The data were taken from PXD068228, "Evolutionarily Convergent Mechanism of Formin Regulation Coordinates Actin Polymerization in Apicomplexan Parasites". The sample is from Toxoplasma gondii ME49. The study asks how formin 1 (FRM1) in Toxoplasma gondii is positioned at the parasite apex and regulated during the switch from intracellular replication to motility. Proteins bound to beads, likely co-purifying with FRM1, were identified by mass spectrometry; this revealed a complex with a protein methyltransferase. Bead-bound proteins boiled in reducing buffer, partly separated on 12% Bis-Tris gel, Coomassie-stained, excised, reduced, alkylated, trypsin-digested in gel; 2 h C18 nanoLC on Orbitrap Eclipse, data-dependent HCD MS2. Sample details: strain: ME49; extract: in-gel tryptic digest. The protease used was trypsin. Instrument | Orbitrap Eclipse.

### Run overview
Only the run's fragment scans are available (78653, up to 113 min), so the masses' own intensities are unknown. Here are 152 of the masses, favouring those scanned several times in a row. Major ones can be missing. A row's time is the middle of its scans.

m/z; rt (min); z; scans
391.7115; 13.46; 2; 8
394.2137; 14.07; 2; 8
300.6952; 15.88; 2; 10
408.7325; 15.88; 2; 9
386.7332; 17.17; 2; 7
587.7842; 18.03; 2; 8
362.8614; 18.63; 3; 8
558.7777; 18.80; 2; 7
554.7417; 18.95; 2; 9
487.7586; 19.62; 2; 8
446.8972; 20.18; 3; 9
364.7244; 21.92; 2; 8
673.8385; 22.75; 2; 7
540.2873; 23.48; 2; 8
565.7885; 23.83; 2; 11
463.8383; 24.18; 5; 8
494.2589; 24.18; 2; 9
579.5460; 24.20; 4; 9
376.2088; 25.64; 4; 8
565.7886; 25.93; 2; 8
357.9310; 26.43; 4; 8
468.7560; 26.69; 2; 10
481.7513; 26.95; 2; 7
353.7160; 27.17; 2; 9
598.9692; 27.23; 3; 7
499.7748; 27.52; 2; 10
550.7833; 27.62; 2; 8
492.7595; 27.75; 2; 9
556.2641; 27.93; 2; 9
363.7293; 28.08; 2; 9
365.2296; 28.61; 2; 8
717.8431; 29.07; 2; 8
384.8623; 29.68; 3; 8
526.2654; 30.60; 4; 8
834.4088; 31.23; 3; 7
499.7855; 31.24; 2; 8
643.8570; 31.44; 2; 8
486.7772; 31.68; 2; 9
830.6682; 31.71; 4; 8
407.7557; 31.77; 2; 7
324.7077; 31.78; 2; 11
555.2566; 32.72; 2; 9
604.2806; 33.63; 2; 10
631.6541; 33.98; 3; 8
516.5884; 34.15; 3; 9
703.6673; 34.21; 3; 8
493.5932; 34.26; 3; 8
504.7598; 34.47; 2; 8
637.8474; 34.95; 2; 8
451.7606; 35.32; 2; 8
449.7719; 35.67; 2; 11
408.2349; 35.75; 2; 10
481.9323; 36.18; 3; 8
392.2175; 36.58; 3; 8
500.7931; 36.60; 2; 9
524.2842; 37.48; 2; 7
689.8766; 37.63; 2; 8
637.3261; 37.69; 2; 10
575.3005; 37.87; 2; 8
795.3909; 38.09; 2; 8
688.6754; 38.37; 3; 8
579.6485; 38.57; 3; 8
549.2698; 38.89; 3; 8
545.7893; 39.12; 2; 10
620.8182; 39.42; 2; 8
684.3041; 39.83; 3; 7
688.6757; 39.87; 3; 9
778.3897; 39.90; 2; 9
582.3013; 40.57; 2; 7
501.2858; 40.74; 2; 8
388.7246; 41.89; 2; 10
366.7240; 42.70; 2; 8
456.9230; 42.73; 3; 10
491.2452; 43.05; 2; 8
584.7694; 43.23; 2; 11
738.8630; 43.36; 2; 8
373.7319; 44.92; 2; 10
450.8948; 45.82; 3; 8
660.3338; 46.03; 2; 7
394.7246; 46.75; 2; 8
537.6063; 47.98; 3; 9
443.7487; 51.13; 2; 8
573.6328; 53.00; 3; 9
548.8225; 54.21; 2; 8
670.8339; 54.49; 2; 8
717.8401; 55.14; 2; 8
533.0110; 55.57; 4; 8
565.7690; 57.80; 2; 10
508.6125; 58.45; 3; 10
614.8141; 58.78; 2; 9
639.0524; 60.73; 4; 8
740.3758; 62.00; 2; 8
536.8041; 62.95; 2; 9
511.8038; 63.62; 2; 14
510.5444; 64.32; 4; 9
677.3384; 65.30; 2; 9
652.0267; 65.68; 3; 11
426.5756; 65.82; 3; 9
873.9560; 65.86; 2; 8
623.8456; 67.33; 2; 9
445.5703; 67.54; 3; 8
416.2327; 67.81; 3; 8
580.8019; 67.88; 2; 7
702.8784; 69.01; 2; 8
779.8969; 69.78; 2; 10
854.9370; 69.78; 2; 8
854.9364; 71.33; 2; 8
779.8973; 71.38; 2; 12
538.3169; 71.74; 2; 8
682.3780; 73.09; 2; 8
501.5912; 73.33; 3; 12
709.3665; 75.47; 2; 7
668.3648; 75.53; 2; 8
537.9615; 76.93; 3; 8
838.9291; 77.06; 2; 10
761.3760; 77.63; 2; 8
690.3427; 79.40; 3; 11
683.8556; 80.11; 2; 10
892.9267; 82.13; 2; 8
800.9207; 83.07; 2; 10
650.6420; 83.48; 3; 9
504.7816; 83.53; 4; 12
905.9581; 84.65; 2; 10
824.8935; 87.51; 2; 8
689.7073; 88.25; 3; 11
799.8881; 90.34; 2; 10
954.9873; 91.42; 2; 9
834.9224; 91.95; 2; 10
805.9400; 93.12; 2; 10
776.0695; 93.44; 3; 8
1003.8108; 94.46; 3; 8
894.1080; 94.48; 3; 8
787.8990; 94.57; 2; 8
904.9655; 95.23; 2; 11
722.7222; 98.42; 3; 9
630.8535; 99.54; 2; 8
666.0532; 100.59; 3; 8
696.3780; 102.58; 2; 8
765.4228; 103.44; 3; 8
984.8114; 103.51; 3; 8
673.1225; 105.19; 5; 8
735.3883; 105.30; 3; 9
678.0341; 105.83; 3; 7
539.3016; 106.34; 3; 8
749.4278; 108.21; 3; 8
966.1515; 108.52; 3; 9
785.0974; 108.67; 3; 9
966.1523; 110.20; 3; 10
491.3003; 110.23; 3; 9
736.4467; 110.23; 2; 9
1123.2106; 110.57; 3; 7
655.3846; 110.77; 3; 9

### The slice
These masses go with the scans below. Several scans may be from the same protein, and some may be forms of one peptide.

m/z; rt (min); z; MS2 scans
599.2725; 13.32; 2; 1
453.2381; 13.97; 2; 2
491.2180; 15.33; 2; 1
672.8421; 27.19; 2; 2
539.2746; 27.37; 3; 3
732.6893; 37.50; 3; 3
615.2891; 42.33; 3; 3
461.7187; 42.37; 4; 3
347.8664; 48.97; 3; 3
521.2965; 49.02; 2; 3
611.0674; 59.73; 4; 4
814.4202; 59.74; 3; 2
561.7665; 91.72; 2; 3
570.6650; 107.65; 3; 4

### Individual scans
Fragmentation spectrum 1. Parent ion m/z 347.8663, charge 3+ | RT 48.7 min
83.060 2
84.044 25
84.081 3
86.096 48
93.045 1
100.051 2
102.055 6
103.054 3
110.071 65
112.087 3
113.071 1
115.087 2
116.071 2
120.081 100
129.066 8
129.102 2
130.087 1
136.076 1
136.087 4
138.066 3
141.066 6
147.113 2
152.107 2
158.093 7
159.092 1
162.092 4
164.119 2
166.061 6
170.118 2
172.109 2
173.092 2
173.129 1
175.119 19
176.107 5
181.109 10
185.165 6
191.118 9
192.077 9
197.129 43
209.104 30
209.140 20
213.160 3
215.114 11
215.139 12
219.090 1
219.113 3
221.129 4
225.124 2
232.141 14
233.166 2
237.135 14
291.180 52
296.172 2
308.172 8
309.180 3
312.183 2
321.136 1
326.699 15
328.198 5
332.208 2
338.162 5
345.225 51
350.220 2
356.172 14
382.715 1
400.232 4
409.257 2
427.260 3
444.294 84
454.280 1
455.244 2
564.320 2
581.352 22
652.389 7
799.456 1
Assignments: 175.119 (y1 +R); 232.141 (y2 +G); 345.225 (y3 +I); 444.294 (y4 +V); 581.352 (y5 +H); 291.180 (y5^2); 652.389 (y6 +A); 326.699 (y6^2); 799.456 (y7 +F); 400.232 (y7^2); 158.093 (y1-17); 215.114 (y2-17); 328.198 (y3-17); 225.124 (b2-18); 102.055 (a1); 215.139 (a2); 181.109 (int AH-28); 185.165 (int VI-28); 191.118 (int FA-28); 209.104 (int AH); 209.140 (int HV-28); 213.160 (int VI); 219.113 (int FA); 237.135 (int HV); 308.172 (int AHV); 350.220 (int HVI); 356.172 (int FAH); 455.244 (int FAHV); 84.044 (immonium E-18); 86.096 (immonium L/I); 110.071 (immonium H); 112.087 (immonium R-17); 120.081 (immonium F)
Interpretation: ELFAHVIGR [0.99]
Source protein: Transmembrane protein (TGME49_204340, S8F2P8)

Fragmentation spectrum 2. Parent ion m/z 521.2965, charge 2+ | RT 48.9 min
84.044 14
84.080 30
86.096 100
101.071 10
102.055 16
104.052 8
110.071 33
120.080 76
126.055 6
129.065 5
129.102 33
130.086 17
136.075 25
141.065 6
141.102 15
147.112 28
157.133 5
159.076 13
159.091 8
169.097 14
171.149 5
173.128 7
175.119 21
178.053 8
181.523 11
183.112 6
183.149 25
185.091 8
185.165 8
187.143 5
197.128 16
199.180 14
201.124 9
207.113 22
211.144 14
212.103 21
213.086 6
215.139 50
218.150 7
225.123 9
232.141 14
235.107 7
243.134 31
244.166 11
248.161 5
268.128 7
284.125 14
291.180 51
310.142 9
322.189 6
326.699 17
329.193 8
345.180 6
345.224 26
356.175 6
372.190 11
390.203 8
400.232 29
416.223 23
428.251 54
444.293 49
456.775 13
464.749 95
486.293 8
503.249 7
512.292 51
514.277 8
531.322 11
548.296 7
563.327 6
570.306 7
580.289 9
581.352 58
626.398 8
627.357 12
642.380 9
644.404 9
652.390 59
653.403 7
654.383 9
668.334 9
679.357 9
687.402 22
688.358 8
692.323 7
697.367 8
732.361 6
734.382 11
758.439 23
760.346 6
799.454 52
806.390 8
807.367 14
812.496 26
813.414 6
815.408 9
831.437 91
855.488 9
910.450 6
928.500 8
Same neutral mass as scan 1, at another charge and at about the same time. Shared peaks include that scan's y3, y4, y5, y5^2, y6, y6^2, y7 and y7^2.
Assignments: 175.119 (y1 +R); 232.141 (y2 +G); 345.224 (y3 +I); 444.293 (y4 +V); 581.352 (y5 +H); 291.180 (y5^2); 652.390 (y6 +A); 326.699 (y6^2); 799.454 (y7 +F); 400.232 (y7^2); 456.775 (y8^2 +L); 243.134 (b2 +EL); 390.203 (b3 +F); 697.367 (b6 +AHV); 225.123 (b2-18); 372.190 (b3-18); 580.289 (b5-18); 679.357 (b6-18); 102.055 (a1); 215.139 (a2); 512.292 (precursor-18^2); 356.175 (int FAH); 84.044 (immonium E-18); 86.096 (immonium L/I); 110.071 (immonium H); 120.080 (immonium F)
Interpretation: ELFAHVIGR [0.99]
Source protein: Transmembrane protein (TGME49_204340, S8F2P8)

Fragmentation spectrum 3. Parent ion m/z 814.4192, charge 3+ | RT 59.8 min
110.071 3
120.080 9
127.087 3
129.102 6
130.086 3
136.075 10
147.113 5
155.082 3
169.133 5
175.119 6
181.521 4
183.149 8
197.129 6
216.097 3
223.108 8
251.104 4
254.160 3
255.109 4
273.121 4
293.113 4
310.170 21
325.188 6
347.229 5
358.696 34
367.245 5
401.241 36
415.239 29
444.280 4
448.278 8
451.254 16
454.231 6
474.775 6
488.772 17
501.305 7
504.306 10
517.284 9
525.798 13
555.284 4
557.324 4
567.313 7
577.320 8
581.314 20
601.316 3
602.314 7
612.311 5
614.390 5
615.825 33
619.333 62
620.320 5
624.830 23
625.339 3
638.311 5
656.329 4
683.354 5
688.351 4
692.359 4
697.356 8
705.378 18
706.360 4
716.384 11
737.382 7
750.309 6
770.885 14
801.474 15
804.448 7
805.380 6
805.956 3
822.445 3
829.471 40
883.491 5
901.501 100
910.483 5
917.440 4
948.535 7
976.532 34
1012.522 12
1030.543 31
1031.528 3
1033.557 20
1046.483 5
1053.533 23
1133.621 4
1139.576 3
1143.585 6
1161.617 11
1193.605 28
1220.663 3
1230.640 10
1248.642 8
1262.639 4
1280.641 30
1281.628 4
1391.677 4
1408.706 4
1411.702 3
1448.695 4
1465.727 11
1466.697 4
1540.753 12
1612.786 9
Assignments: 147.113 (y1 +K); 347.229 (y3 +TV); 448.278 (y4 +T); 577.320 (y5 +E); 705.378 (y6 +Q); 804.448 (y7 +V); 901.501 (y8 +P); 451.254 (y8^2); 1030.543 (y9 +E); 1193.605 (y10 +Y); 1280.641 (y11 +S); 1408.706 (y12 +Q); 1465.727 (y13 +G); 1612.786 (y14 +F); 254.160 (b2 +RP); 367.245 (b3 +I); 504.306 (b4 +H); 619.333 (b5 +D); 310.170 (b5^2); 716.384 (b6 +P); 358.696 (b6^2); 829.471 (b7 +I); 415.239 (b7^2); 976.532 (b8 +F); 488.772 (b8^2); 1033.557 (b9 +G); 517.284 (b9^2); 1161.617 (b10 +Q); 581.314 (b10^2); 1248.642 (b11 +S); 624.830 (b11^2); 1411.702 (b12 +Y); 706.360 (b12^2); 1540.753 (b13 +E); 770.885 (b13^2); 129.102 (y1-18); 130.086 (y1-17); 688.351 (y6-17); 883.491 (y8-18); 1262.639 (y11-18); 1391.677 (y12-17); 1448.695 (y13-17); 175.119 (b3-18^2); 601.316 (b5-18); 1230.640 (b11-18); 615.825 (b11-18^2); 697.356 (b12-18^2); 801.474 (a7); 1133.621 (a10); 1220.663 (a11); 169.133 (int PV-28); 197.129 (int PV); 216.097 (int QS); 223.108 (int SY-28); 251.104 (int SY); 255.109 (int GQS-18); 273.121 (int GQS); 293.113 (int YE); 325.188 (int PVQ); 454.231 (int EPVQ); 656.329 (int PVQETT); 110.071 (immonium H); 120.080 (immonium F); 136.075 (immonium Y)
Interpretation: RPIHDPIFGQSYEPVQETTVK [0.99]
Source protein: Transmembrane protein (TGME49_204340, S8F2P8)

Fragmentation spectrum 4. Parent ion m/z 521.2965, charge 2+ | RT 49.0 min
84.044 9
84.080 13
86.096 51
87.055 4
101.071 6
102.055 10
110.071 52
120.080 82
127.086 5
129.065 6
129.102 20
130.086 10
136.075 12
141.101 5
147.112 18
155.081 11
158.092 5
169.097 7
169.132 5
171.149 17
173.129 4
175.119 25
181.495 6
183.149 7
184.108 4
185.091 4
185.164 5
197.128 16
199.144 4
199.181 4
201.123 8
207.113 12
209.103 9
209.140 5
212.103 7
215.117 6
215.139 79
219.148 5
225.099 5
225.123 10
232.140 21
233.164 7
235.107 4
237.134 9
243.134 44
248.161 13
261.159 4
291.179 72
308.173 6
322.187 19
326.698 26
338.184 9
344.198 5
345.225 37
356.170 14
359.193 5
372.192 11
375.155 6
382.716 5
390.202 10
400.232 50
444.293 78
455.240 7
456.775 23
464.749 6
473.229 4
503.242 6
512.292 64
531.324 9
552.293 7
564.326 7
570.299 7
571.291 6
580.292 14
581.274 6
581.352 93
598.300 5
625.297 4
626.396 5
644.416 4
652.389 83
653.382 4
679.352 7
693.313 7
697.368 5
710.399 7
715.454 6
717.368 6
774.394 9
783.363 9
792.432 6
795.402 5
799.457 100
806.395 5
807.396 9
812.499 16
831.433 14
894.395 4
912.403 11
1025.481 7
The same precursor as scan 2 and at about the same time. Shared peaks include that scan's y4, y5, y5^2, y6, y6^2, y7, y7^2 and y8^2.
Assignments: 175.119 (y1 +R); 232.140 (y2 +G); 345.225 (y3 +I); 444.293 (y4 +V); 581.352 (y5 +H); 291.179 (y5^2); 652.389 (y6 +A); 326.698 (y6^2); 799.457 (y7 +F); 400.232 (y7^2); 456.775 (y8^2 +L); 243.134 (b2 +EL); 390.202 (b3 +F); 598.300 (b5 +AH); 697.368 (b6 +V); 158.092 (y1-17); 215.117 (y2-17); 564.326 (y5-17); 225.123 (b2-18); 372.192 (b3-18); 580.292 (b5-18); 679.352 (b6-18); 102.055 (a1); 215.139 (a2); 512.292 (precursor-18^2); 209.103 (int AH); 209.140 (int HV-28); 233.164 (int LF-28); 237.134 (int HV); 261.159 (int LF); 308.173 (int AHV); 356.170 (int FAH); 455.240 (int FAHV); 84.044 (immonium E-18); 86.096 (immonium L/I); 110.071 (immonium H); 120.080 (immonium F)
Interpretation: ELFAHVIGR [0.99]
Source protein: Transmembrane protein (TGME49_204340, S8F2P8)

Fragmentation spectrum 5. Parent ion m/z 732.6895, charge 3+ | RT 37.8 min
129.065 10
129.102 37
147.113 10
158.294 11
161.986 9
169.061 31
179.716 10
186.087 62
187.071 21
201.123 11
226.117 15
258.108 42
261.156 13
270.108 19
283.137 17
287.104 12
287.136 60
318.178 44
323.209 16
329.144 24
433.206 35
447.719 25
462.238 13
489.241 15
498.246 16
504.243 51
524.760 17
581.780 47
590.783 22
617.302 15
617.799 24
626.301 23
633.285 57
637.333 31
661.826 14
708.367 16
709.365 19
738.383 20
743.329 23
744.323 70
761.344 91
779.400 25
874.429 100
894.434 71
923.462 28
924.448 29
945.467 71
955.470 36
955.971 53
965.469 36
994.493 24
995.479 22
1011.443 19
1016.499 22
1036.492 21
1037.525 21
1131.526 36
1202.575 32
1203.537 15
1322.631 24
Assignments: 147.113 (y1 +K); 261.156 (y2 +N); 318.178 (y3 +G); 433.206 (y4 +D); 504.243 (y5 +A); 633.285 (y6 +E); 761.344 (y7 +Q); 874.429 (y8 +I); 945.467 (y9 +A); 1016.499 (y10 +A); 1131.526 (y11 +D); 1202.575 (y12 +A); 955.470 (y19^2); 186.087 (b2 +GQ); 287.136 (b3 +T); 738.383 (b7); 923.462 (b9 +NA); 462.238 (b9^2); 994.493 (b10 +A); 590.783 (b12^2 +AD); 626.301 (b13^2 +A); 1322.631 (b14 +A); 661.826 (b14^2); 129.102 (y1-18); 743.329 (y7-18); 744.323 (y7-17); 169.061 (b2-17); 270.108 (b3-17); 489.241 (b10-17^2); 524.760 (b11-17^2); 581.780 (b12-18^2); 617.302 (b13-18^2); 617.799 (b13-17^2); 709.365 (b15-18^2); 187.071 (int AD); 258.108 (int QE); 323.209 (int PPK); 329.144 (int QEA); 637.333 (int PPKENA); 955.971 (y19^2 M+1)
Interpretation: GQTPPKENAAADAAIQEADGNK [0.99]
Source protein: Transmembrane protein (TGME49_204340, S8F2P8)

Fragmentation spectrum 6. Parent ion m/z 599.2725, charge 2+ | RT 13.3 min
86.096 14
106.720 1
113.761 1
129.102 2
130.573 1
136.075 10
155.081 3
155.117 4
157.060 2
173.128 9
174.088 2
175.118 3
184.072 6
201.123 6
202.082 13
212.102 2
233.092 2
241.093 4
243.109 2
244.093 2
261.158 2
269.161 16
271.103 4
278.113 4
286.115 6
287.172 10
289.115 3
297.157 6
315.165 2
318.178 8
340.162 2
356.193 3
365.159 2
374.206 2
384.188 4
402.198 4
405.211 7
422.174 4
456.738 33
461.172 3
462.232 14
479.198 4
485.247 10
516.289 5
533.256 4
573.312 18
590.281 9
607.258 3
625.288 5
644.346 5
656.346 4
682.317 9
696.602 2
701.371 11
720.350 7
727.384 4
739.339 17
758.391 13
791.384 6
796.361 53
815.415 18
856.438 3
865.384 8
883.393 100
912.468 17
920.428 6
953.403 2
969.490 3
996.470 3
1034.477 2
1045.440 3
Assignments: 175.118 (y1 +R); 516.289 (y5); 573.312 (y6 +G); 720.350 (y7 +M(ox)); 791.384 (y8 +A); 920.428 (y9 +E); 1034.477 (y10 +N); 278.113 (b2 +YN); 656.346 (y7-64); 727.384 (y8-64); 461.172 (b4-17); 136.075 (immonium Y)
Interpretation: YNEAM(ox)GNAGVR [0.90]
Source protein: Transmembrane protein (TGME49_204340, S8F2P8)
Probable second peptide in the scan: GGGGGPGGGAGGGLNR (2+, m/z 599.29): 286.115 (b5); 644.346 (y7); 701.371 (y8); 758.391 (y9); 815.415 (y10); 912.468 (y11); 969.490 (y12)

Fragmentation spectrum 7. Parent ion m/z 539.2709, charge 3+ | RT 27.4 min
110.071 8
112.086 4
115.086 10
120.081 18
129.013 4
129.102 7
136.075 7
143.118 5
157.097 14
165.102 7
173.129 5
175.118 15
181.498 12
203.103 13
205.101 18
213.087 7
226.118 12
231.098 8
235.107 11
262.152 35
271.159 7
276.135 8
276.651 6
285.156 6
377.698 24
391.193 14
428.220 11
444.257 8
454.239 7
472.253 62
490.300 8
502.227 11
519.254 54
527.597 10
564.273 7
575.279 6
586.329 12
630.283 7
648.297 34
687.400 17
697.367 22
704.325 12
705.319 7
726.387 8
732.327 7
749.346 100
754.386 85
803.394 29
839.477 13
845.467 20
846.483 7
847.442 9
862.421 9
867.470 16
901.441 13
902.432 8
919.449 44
Assignments: 175.118 (y1 +R); 262.152 (y2 +S); 391.193 (y3 +E); 519.254 (y4 +Q); 648.297 (y5 +E); 749.346 (y6 +T); 862.421 (y7 +L); 919.449 (y8 +G); 472.253 (b4); 285.156 (b5^2 +P); 697.367 (b6 +Q); 754.386 (b7 +G); 377.698 (b7^2); 867.470 (b8 +L); 502.227 (y4-17); 630.283 (y5-18); 901.441 (y8-18); 902.432 (y8-17); 564.273 (y10-17^2); 454.239 (b4-18); 444.257 (a4); 726.387 (a7); 839.477 (a8); 203.103 (int TE-28); 213.087 (int TE-18); 226.118 (int PQ); 231.098 (int TE); 112.086 (immonium R-17)
Interpretation: DRVTPQGLTEQESR [0.99]
Source protein: Transmembrane protein (TGME49_204340, S8F2P8)

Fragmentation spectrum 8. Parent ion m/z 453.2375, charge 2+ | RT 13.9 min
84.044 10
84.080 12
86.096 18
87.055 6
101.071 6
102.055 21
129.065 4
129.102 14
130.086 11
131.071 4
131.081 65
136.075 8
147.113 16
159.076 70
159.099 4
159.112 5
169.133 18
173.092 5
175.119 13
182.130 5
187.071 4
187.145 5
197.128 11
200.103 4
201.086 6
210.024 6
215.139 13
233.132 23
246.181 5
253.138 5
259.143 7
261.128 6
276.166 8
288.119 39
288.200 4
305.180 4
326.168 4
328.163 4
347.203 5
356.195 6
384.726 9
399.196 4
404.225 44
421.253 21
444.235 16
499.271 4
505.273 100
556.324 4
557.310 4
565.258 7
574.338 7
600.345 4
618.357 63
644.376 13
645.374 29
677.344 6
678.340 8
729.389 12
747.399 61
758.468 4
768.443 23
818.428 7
Assignments: 175.119 (y1 +R); 276.166 (y2 +T); 347.203 (y3 +A); 404.225 (y4 +G); 505.273 (y5 +T); 253.138 (y5^2); 618.357 (y6 +L); 747.399 (y7 +E); 818.428 (y8 +A); 159.076 (b2 +SA); 288.119 (b3 +E); 259.143 (y2-17); 600.345 (y6-18); 729.389 (y7-18); 131.081 (a2); 444.235 (precursor-18^2); 101.071 (int GA-28); 129.065 (int GA); 173.092 (int AT); 187.145 (int LT-28); 197.128 (int LT-18); 201.086 (int AE); 215.139 (int LT); 84.044 (immonium E-18); 86.096 (immonium L/I); 102.055 (immonium E)
Interpretation: SAELTGATR [0.99]
Source protein: Transmembrane protein (TGME49_204340, S8F2P8)

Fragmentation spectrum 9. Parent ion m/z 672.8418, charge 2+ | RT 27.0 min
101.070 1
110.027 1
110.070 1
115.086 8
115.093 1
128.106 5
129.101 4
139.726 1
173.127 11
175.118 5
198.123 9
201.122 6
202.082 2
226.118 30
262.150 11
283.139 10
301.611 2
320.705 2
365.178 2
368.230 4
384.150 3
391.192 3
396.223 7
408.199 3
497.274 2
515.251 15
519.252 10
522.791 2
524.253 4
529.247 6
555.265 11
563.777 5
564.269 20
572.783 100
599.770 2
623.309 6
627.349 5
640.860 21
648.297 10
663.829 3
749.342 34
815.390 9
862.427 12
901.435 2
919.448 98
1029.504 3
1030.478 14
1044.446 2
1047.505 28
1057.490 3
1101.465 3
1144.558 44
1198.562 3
Relative to scan 7, the neutral mass is about 271.12 Da lighter. The peaks in common include that scan's y1, y2, y3, y4, y5, y6, y7 and y8.
Assignments: 175.118 (y1 +R); 262.150 (y2 +S); 391.192 (y3 +E); 519.252 (y4 +Q); 648.297 (y5 +E); 749.342 (y6 +T); 862.427 (y7 +L); 919.448 (y8 +G); 1047.505 (y9 +Q); 524.253 (y9^2); 1144.558 (y10 +P); 572.783 (y10^2); 623.309 (y11^2 +T); 201.122 (b2 +VT); 901.435 (y8-18); 1029.504 (y9-18); 1030.478 (y9-17); 515.251 (y9-18^2); 563.777 (y10-18^2); 564.269 (y10-17^2); 173.127 (a2); 663.829 (precursor-18^2); 198.123 (int PQ-28); 226.118 (int PQ); 283.139 (int PQG); 396.223 (int PQGL); 497.274 (int PQGLT); 101.070 (immonium Q)
Interpretation: VTPQGLTEQESR [0.99]
Source protein: Transmembrane protein (TGME49_204340, S8F2P8)

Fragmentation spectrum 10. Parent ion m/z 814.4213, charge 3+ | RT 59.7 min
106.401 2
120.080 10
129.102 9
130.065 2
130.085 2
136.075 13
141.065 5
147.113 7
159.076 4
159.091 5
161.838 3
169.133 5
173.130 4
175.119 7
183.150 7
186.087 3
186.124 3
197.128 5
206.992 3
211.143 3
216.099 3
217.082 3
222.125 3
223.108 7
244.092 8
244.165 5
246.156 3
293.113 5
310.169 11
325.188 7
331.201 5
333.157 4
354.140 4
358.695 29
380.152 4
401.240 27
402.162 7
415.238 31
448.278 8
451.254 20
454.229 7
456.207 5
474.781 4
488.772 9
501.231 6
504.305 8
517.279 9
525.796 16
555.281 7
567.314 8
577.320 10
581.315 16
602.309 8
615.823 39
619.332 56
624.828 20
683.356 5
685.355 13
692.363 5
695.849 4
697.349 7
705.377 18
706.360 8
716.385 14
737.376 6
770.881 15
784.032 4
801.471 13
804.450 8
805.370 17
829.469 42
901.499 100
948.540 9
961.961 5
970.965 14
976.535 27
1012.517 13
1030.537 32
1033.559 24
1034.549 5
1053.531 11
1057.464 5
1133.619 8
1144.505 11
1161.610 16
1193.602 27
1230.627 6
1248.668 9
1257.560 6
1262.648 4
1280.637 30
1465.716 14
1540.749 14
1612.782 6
Same precursor as scan 3 and at about the same time. The peaks in common include scan 3's y7, y8, y8^2, y9, y10, y11, y13 and y14.
Assignments: 147.113 (y1 +K); 448.278 (y4 +TTV); 577.320 (y5 +E); 705.377 (y6 +Q); 804.450 (y7 +V); 901.499 (y8 +P); 451.254 (y8^2); 1030.537 (y9 +E); 1193.602 (y10 +Y); 1280.637 (y11 +S); 1465.716 (y13 +GQ); 1612.782 (y14 +F); 504.305 (b4); 619.332 (b5 +D); 310.169 (b5^2); 716.385 (b6 +P); 358.695 (b6^2); 829.469 (b7 +I); 415.238 (b7^2); 976.535 (b8 +F); 488.772 (b8^2); 1033.559 (b9 +G); 517.279 (b9^2); 1161.610 (b10 +Q); 581.315 (b10^2); 624.828 (b11^2 +S); 706.360 (b12^2 +Y); 1540.749 (b13 +E); 770.881 (b13^2); 129.102 (y1-18); 130.085 (y1-17); 695.849 (y12-18^2); 175.119 (b3-18^2); 602.309 (b5-17); 615.823 (b11-18^2); 697.349 (b12-18^2); 801.471 (a7); 948.540 (a8); 1133.619 (a10); 169.133 (int PV-28); 183.150 (int PI-28); 186.087 (int GQ); 197.128 (int PV); 211.143 (int PI); 216.099 (int QS); 293.113 (int YE); 325.188 (int PVQ); 333.157 (int FGQ); 454.229 (int EPVQ); 555.281 (int PVQET); 120.080 (immonium F); 136.075 (immonium Y)
Interpretation: RPIHDPIFGQSYEPVQETTVK [0.99]
Source protein: Transmembrane protein (TGME49_204340, S8F2P8)

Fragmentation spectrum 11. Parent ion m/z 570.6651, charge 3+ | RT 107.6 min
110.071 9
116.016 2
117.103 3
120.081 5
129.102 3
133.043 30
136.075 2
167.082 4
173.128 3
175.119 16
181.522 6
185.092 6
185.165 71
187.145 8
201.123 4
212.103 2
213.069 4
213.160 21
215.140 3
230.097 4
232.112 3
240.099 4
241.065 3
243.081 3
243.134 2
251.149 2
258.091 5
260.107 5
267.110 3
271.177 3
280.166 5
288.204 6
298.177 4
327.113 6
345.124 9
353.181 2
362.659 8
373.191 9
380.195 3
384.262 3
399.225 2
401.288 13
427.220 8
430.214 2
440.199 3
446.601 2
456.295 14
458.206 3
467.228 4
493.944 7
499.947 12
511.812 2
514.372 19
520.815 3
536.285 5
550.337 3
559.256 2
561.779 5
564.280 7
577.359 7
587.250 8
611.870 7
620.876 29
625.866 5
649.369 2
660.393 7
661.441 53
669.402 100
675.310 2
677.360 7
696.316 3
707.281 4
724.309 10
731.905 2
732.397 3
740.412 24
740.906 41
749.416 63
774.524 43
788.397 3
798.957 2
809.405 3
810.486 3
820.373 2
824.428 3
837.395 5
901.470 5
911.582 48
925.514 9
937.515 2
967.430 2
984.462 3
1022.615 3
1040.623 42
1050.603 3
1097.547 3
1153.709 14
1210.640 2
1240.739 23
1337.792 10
Assignments: 175.119 (y1 +R); 288.204 (y2 +L); 401.288 (y3 +L); 514.372 (y4 +I); 661.441 (y5 +F); 774.524 (y6 +L); 911.582 (y7 +H); 456.295 (y7^2); 1040.623 (y8 +E); 520.815 (y8^2); 1153.709 (y9 +L); 577.359 (y9^2); 1240.739 (y10 +S); 620.876 (y10^2); 1337.792 (y11 +P); 669.402 (y11^2); 446.601 (y11^3); 749.416 (y12^2 +C(cam)); 499.947 (y12^3); 798.957 (y13^2 +V); 213.160 (b2 +LV); 373.191 (b3 +C(cam)); 271.177 (y2-17); 384.262 (y3-17); 1022.615 (y8-18); 511.812 (y8-18^2); 611.870 (y10-18^2); 660.393 (y11-18^2); 740.412 (y12-18^2); 740.906 (y12-17^2); 185.165 (a2); 167.082 (int PS-18); 173.128 (int SL-28); 185.092 (int PS); 201.123 (int SL); 215.140 (int LE-28); 230.097 (int C(cam)P-28); 232.112 (int VC(cam)-28); 243.134 (int LE); 251.149 (int HL); 258.091 (int C(cam)P); 260.107 (int VC(cam)); 267.110 (int EH); 280.166 (int PSL-18); 298.177 (int PSL); 327.113 (int C(cam)PS-18); 345.124 (int C(cam)PS); 380.195 (int LEH); 427.220 (int PSLE); 458.206 (int C(cam)PSL); 467.228 (int SLEH); 564.280 (int PSLEH); 677.360 (int PSLEHL); 110.071 (immonium H); 120.081 (immonium F); 133.043 (immonium C(cam))
Interpretation: LVC(cam)PSLEHLFILLR [0.99]
Source protein: Transmembrane protein (TGME49_204340, S8F2P8)

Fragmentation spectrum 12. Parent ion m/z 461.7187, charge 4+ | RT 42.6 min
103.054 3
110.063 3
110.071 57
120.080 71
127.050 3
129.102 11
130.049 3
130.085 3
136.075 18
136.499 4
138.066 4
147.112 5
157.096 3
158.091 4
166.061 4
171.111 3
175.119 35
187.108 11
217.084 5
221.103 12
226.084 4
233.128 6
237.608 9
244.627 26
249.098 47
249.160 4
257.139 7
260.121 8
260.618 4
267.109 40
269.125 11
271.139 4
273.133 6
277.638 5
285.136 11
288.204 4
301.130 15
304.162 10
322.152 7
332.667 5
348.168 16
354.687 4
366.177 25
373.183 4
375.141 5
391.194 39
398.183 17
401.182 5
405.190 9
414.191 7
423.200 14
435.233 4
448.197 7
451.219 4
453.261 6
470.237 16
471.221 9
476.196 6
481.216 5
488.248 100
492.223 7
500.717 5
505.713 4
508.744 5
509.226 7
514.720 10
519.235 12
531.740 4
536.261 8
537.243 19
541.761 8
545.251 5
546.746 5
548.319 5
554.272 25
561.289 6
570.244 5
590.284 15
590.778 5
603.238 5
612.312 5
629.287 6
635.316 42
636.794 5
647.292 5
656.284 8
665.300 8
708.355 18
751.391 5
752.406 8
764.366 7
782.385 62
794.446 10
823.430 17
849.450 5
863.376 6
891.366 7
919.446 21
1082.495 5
Assignments: 175.119 (y1 +R); 304.162 (y2 +E); 391.194 (y3 +S); 488.248 (y4 +P); 244.627 (y4^2); 635.316 (y5 +F); 782.385 (y6 +F); 919.446 (y7 +H); 541.761 (y8^2 +Y); 590.284 (y9^2 +P); 267.109 (b2 +EH); 366.177 (b3 +V); 423.200 (b4 +G); 537.243 (b5 +N); 269.125 (b5^2); 665.300 (b6 +Q); 531.740 (b9^2 +PYH); 158.091 (y1-17); 373.183 (y3-18); 470.237 (y4-18); 471.221 (y4-17); 451.219 (y7-18^2); 249.098 (b2-18); 348.168 (b3-18); 405.190 (b4-18); 519.235 (b5-18); 260.121 (b5-18^2); 647.292 (b6-18); 129.102 (int VG-28); 157.096 (int VG); 217.084 (int SE); 257.139 (int HF-28); 271.139 (int VGN); 273.133 (int YH-28); 285.136 (int HF); 301.130 (int YH); 398.183 (int PYH); 448.197 (int YHF); 545.251 (int PYHF); 110.071 (immonium H); 120.080 (immonium F); 136.075 (immonium Y)
Interpretation: EHVGNQPYHFFPSER [0.99]
Source protein: Transmembrane protein (TGME49_204340, S8F2P8)

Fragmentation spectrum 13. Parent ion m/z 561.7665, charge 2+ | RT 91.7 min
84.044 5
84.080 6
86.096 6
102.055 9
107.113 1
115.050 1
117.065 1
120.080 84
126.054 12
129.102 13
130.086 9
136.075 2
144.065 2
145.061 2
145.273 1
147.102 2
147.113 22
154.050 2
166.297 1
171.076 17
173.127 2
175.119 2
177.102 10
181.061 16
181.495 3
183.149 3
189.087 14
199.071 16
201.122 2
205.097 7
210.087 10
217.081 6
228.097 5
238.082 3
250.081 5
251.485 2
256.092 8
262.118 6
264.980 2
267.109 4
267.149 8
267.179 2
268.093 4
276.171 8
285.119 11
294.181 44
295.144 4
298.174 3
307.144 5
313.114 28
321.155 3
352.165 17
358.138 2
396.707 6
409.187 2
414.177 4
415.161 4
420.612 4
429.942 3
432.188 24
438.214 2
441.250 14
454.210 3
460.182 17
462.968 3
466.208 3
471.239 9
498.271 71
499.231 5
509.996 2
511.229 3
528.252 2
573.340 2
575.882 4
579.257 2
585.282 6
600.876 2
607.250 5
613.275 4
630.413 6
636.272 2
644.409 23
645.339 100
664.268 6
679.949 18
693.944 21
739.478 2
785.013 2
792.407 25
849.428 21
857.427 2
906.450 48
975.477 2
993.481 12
Assignments: 147.113 (y1 +K); 294.181 (y2 +F); 441.250 (y3 +F); 498.271 (y4 +G); 645.339 (y5 +F); 792.407 (y6 +F); 396.707 (y6^2); 849.428 (y7 +G); 906.450 (y8 +G); 993.481 (y9 +S); 217.081 (b2 +ES); 129.102 (y1-18); 130.086 (y1-17); 276.171 (y2-18); 975.477 (y9-18); 199.071 (b2-18); 256.092 (b3-18); 313.114 (b4-18); 460.182 (b5-18); 607.250 (b6-18); 664.268 (b7-18); 102.055 (a1); 189.087 (a2); 115.050 (int GG); 117.065 (int SG-28); 145.061 (int SG); 177.102 (int GF-28); 205.097 (int GF); 262.118 (int GGF); 267.149 (int FF-28); 295.144 (int FF); 352.165 (int GFF); 409.187 (int GGFF); 499.231 (int FFGF); 84.044 (immonium E-18); 84.080 (immonium K-17); 120.080 (immonium F)
Interpretation: ESGGFFGFFK [0.99]
Source protein: Transmembrane protein (TGME49_204340, S8F2P8)

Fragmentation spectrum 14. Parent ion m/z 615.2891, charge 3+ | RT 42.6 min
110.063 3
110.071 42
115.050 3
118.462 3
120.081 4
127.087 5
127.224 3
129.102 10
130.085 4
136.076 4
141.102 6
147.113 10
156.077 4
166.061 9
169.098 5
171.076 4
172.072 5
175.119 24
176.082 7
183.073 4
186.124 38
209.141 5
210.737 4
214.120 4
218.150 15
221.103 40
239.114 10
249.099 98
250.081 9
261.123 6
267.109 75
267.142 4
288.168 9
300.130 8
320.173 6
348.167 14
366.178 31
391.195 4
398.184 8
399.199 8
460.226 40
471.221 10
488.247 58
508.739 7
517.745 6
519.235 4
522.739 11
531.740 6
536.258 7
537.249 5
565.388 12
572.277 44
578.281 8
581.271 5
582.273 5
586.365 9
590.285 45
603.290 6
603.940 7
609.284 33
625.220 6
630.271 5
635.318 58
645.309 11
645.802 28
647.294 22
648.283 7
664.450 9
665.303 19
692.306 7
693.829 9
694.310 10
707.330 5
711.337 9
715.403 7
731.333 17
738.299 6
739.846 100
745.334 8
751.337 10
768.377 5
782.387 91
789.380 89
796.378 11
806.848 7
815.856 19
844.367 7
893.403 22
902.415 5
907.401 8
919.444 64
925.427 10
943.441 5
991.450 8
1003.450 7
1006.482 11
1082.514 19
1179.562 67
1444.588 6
Same neutral mass as scan 12, in a different charge state and at about the same time. Recurring here: scan 12's b9^2, y1, y3, y4, y5, y6, y7 and y9^2.
Assignments: 175.119 (y1 +R); 391.195 (y3 +SE); 488.247 (y4 +P); 635.318 (y5 +F); 782.387 (y6 +F); 919.444 (y7 +H); 460.226 (y7^2); 1082.514 (y8 +Y); 1179.562 (y9 +P); 590.285 (y9^2); 711.337 (y11^2 +NQ); 739.846 (y12^2 +G); 789.380 (y13^2 +V); 572.277 (y14^3 +H); 267.109 (b2 +EH); 366.178 (b3 +V); 537.249 (b5 +GN); 665.303 (b6 +Q); 925.427 (b8 +PY); 531.740 (b9^2 +H); 471.221 (y4-17); 902.415 (y7-17); 645.309 (y10-18^2); 645.802 (y10-17^2); 731.333 (y12-17^2); 249.099 (b2-18); 348.167 (b3-18); 519.235 (b5-18); 647.294 (b6-18); 648.283 (b6-17); 745.334 (b7-17); 907.401 (b8-18); 522.739 (b9-18^2); 239.114 (a2); 609.284 (precursor-18^3); 172.072 (int GN); 261.123 (int PY); 300.130 (int GNQ); 398.184 (int PYH); 399.199 (int VGNQ); 110.071 (immonium H); 120.081 (immonium F); 136.076 (immonium Y)
Interpretation: EHVGNQPYHFFPSER [0.99]
Source protein: Transmembrane protein (TGME49_204340, S8F2P8)

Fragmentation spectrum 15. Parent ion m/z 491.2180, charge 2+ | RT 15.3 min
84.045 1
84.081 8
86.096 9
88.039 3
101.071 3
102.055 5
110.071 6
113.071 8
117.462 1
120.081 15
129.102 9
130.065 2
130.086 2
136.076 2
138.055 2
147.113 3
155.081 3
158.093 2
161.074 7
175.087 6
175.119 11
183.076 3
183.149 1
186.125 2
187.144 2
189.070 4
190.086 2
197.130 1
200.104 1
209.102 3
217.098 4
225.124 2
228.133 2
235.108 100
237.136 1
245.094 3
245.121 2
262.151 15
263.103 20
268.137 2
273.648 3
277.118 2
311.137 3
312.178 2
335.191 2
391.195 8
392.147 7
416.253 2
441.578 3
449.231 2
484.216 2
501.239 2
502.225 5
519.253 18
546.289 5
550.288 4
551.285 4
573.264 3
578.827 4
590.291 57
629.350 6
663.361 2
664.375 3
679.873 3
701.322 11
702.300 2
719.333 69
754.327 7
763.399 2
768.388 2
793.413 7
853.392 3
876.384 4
Assignments: 175.119 (y1 +R); 262.151 (y2 +S); 391.195 (y3 +E); 519.253 (y4 +Q); 590.291 (y5 +A); 719.333 (y6 +E); 263.103 (b2 +DF); 392.147 (b3 +E); 158.093 (y1-17); 501.239 (y4-18); 502.225 (y4-17); 573.264 (y5-17); 701.322 (y6-18); 702.300 (y6-17); 245.094 (b2-18); 88.039 (a1); 235.108 (a2); 200.104 (int AQ); 277.118 (int FE); 84.045 (immonium E-18); 101.071 (immonium Q); 102.055 (immonium E); 120.081 (immonium F)
Interpretation: DFEAQESR [0.99]
Source protein: Transmembrane protein (TGME49_204340, S8F2P8)

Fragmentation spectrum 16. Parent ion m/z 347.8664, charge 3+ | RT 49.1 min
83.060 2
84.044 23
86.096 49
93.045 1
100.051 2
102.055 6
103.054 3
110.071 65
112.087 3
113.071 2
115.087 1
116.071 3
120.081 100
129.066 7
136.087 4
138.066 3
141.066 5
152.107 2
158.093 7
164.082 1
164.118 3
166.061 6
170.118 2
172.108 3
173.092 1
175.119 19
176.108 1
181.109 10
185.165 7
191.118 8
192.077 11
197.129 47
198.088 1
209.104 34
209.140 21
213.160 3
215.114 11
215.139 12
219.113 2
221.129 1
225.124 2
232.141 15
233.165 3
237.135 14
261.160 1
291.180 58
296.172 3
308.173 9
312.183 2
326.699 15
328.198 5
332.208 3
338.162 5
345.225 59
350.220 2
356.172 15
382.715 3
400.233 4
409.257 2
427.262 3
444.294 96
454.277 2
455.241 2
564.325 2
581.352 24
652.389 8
Same precursor as scan 1 and at about the same time. Recurring here: that scan's y2, y3, y4, y5, y5^2, y6, y6^2 and y7^2.
Assignments: 175.119 (y1 +R); 232.141 (y2 +G); 345.225 (y3 +I); 444.294 (y4 +V); 581.352 (y5 +H); 291.180 (y5^2); 652.389 (y6 +A); 326.699 (y6^2); 400.233 (y7^2 +F); 158.093 (y1-17); 215.114 (y2-17); 328.198 (y3-17); 564.325 (y5-17); 225.124 (b2-18); 102.055 (a1); 215.139 (a2); 181.109 (int AH-28); 185.165 (int VI-28); 191.118 (int FA-28); 209.104 (int AH); 209.140 (int HV-28); 213.160 (int VI); 219.113 (int FA); 233.165 (int LF-28); 237.135 (int HV); 261.160 (int LF); 308.173 (int AHV); 350.220 (int HVI); 356.172 (int FAH); 455.241 (int FAHV); 84.044 (immonium E-18); 86.096 (immonium L/I); 110.071 (immonium H); 112.087 (immonium R-17); 120.081 (immonium F)
Interpretation: ELFAHVIGR [0.99]
Source protein: Transmembrane protein (TGME49_204340, S8F2P8)

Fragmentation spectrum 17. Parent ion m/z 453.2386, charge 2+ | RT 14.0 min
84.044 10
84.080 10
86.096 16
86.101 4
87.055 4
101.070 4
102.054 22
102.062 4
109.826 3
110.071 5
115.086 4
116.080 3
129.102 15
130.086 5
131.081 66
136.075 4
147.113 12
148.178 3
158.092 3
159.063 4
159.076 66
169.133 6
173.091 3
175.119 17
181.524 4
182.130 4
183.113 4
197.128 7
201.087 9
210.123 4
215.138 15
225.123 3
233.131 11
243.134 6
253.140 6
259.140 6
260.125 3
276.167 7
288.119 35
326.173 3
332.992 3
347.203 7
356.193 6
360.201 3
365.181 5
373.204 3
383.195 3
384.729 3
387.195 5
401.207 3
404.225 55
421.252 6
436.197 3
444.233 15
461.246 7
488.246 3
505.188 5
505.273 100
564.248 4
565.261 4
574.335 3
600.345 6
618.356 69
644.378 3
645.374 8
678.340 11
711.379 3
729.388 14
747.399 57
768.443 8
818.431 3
The same precursor as scan 8 and at about the same time. Shared peaks include scan 8's y2, y3, y4, y5, y5^2, y6, y7 and y8.
Assignments: 175.119 (y1 +R); 276.167 (y2 +T); 347.203 (y3 +A); 404.225 (y4 +G); 505.273 (y5 +T); 253.140 (y5^2); 618.356 (y6 +L); 747.399 (y7 +E); 818.431 (y8 +A); 159.076 (b2 +SA); 288.119 (b3 +E); 158.092 (y1-17); 259.140 (y2-17); 387.195 (y4-17); 488.246 (y5-17); 600.345 (y6-18); 729.388 (y7-18); 383.195 (b4-18); 131.081 (a2); 260.125 (a3); 444.233 (precursor-18^2); 173.091 (int AT); 197.128 (int LT-18); 201.087 (int AE); 215.138 (int LT); 225.123 (int EL-18); 243.134 (int EL); 84.044 (immonium E-18); 86.096 (immonium L/I); 102.054 (immonium E)
Interpretation: SAELTGATR [0.99]
Source protein: Transmembrane protein (TGME49_204340, S8F2P8)

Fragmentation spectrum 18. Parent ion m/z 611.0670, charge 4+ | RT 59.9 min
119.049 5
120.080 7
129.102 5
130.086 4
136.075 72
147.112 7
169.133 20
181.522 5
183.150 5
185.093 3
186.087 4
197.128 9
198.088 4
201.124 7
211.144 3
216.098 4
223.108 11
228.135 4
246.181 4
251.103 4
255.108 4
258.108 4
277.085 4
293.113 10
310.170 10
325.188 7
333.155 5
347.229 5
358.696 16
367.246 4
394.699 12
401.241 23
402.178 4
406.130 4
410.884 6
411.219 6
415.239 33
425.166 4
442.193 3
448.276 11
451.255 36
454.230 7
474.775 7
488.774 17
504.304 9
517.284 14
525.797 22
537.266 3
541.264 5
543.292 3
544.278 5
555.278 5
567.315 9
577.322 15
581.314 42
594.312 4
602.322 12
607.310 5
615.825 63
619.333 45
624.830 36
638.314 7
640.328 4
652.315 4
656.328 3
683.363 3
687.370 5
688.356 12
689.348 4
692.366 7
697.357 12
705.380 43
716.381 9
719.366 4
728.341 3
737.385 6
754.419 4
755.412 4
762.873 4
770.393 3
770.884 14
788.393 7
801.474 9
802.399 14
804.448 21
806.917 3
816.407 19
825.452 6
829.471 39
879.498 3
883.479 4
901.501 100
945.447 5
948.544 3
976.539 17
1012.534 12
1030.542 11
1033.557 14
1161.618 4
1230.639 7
The same neutral mass as scan 3, in a different charge state and at about the same time. Shared peaks include that scan's y3, y4, y5, y6, y7, y8, y8^2 and y9.
Assignments: 147.112 (y1 +K); 246.181 (y2 +V); 347.229 (y3 +T); 448.276 (y4 +T); 577.322 (y5 +E); 705.380 (y6 +Q); 804.448 (y7 +V); 901.501 (y8 +P); 451.255 (y8^2); 1030.542 (y9 +E); 367.246 (b3 +RPI); 504.304 (b4 +H); 619.333 (b5 +D); 310.170 (b5^2); 716.381 (b6 +P); 358.696 (b6^2); 829.471 (b7 +I); 415.239 (b7^2); 976.539 (b8 +F); 488.774 (b8^2); 1033.557 (b9 +G); 517.284 (b9^2); 1161.618 (b10 +Q); 581.314 (b10^2); 624.830 (b11^2 +S); 770.884 (b13^2 +YE); 129.102 (y1-18); 130.086 (y1-17); 687.370 (y6-18); 688.356 (y6-17); 1012.534 (y9-18); 1230.639 (b11-18); 615.825 (b11-18^2); 697.357 (b12-18^2); 801.474 (a7); 948.544 (a8); 169.133 (int PV-28); 183.150 (int PI-28); 186.087 (int GQ); 197.128 (int PV); 198.088 (int QS-18); 201.124 (int TV); 211.144 (int PI); 216.098 (int QS); 223.108 (int SY-28); 228.135 (int VQ); 251.103 (int SY); 258.108 (int QE); 293.113 (int YE); 325.188 (int PVQ); 333.155 (int FGQ); 454.230 (int EPVQ); 543.292 (int PIFGQ); 555.278 (int PVQET); 656.328 (int PVQETT); 120.080 (immonium F); 136.075 (immonium Y)
Interpretation: RPIHDPIFGQSYEPVQETTVK [0.99]
Source protein: Transmembrane protein (TGME49_204340, S8F2P8)

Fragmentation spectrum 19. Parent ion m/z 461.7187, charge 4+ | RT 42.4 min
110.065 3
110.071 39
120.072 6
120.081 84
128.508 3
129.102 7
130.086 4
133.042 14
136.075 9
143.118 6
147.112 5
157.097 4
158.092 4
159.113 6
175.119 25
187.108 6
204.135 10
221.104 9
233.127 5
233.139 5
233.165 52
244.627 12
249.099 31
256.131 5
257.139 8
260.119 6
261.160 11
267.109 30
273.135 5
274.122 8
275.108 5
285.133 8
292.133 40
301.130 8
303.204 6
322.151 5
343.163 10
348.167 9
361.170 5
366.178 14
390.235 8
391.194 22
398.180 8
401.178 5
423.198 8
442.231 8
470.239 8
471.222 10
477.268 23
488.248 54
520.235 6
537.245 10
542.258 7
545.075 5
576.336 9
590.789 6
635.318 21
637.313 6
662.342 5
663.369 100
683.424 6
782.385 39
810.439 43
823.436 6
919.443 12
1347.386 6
The same precursor as scan 12 and at about the same time. Shared peaks include scan 12's b5, y1, y3, y4, y4^2, y5, y6 and y7.
Assignments: 175.119 (y1 +R); 391.194 (y3 +SE); 488.248 (y4 +P); 244.627 (y4^2); 635.318 (y5 +F); 782.385 (y6 +F); 919.443 (y7 +H); 267.109 (b2 +EH); 366.178 (b3 +V); 423.198 (b4 +G); 537.245 (b5 +N); 158.092 (y1-17); 470.239 (y4-18); 471.222 (y4-17); 249.099 (b2-18); 348.167 (b3-18); 260.119 (b5-18^2); 129.102 (int VG-28); 157.097 (int VG); 257.139 (int HF-28); 273.135 (int YH-28); 285.133 (int HF); 301.130 (int YH); 110.071 (immonium H); 120.081 (immonium F); 136.075 (immonium Y)
Interpretation: EHVGNQPYHFFPSER [0.99]
Source protein: Transmembrane protein (TGME49_204340, S8F2P8)
Probable second peptide in the scan: IFSVSSVGK (2+, m/z 462.26): 147.112 (y1); 204.135 (y2); 261.160 (b2); 303.204 (y3); 390.235 (y4); 477.268 (y5); 576.336 (y6); 663.369 (y7); 810.439 (y8)

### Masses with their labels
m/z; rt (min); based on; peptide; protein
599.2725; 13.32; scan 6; YNEAM(ox)GNAGVR; Transmembrane protein (S8F2P8)
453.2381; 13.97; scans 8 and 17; SAELTGATR; Transmembrane protein (S8F2P8)
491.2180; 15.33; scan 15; DFEAQESR; Transmembrane protein (S8F2P8)
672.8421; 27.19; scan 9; VTPQGLTEQESR; Transmembrane protein (S8F2P8)
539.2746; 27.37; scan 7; DRVTPQGLTEQESR; Transmembrane protein (S8F2P8)
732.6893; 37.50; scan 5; GQTPPKENAAADAAIQEADGNK; Transmembrane protein (S8F2P8)
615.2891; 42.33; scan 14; EHVGNQPYHFFPSER; Transmembrane protein (S8F2P8)
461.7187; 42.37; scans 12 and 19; EHVGNQPYHFFPSER; Transmembrane protein (S8F2P8)
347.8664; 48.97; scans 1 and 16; ELFAHVIGR; Transmembrane protein (S8F2P8)
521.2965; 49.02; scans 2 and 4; ELFAHVIGR; Transmembrane protein (S8F2P8)
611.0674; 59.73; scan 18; RPIHDPIFGQSYEPVQETTVK; Transmembrane protein (S8F2P8)
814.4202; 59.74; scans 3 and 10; RPIHDPIFGQSYEPVQETTVK; Transmembrane protein (S8F2P8)
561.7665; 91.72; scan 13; ESGGFFGFFK; Transmembrane protein (S8F2P8)
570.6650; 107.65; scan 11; LVC(cam)PSLEHLFILLR; Transmembrane protein (S8F2P8)

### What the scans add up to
- Scans 1, 2, 3, 4, 5, 6, 7, 8, 9, 10, 11, 12, 13, 14, 15, 16, 17, 18 and 19: 11 peptides of Transmembrane protein (TGME49_204340, S8F2P8). These scans cover residues 443-464, 468-481, 496-504, 556-576, 589-598, 606-613, 682-695, 745-768 and 788-798 of its 877 residues.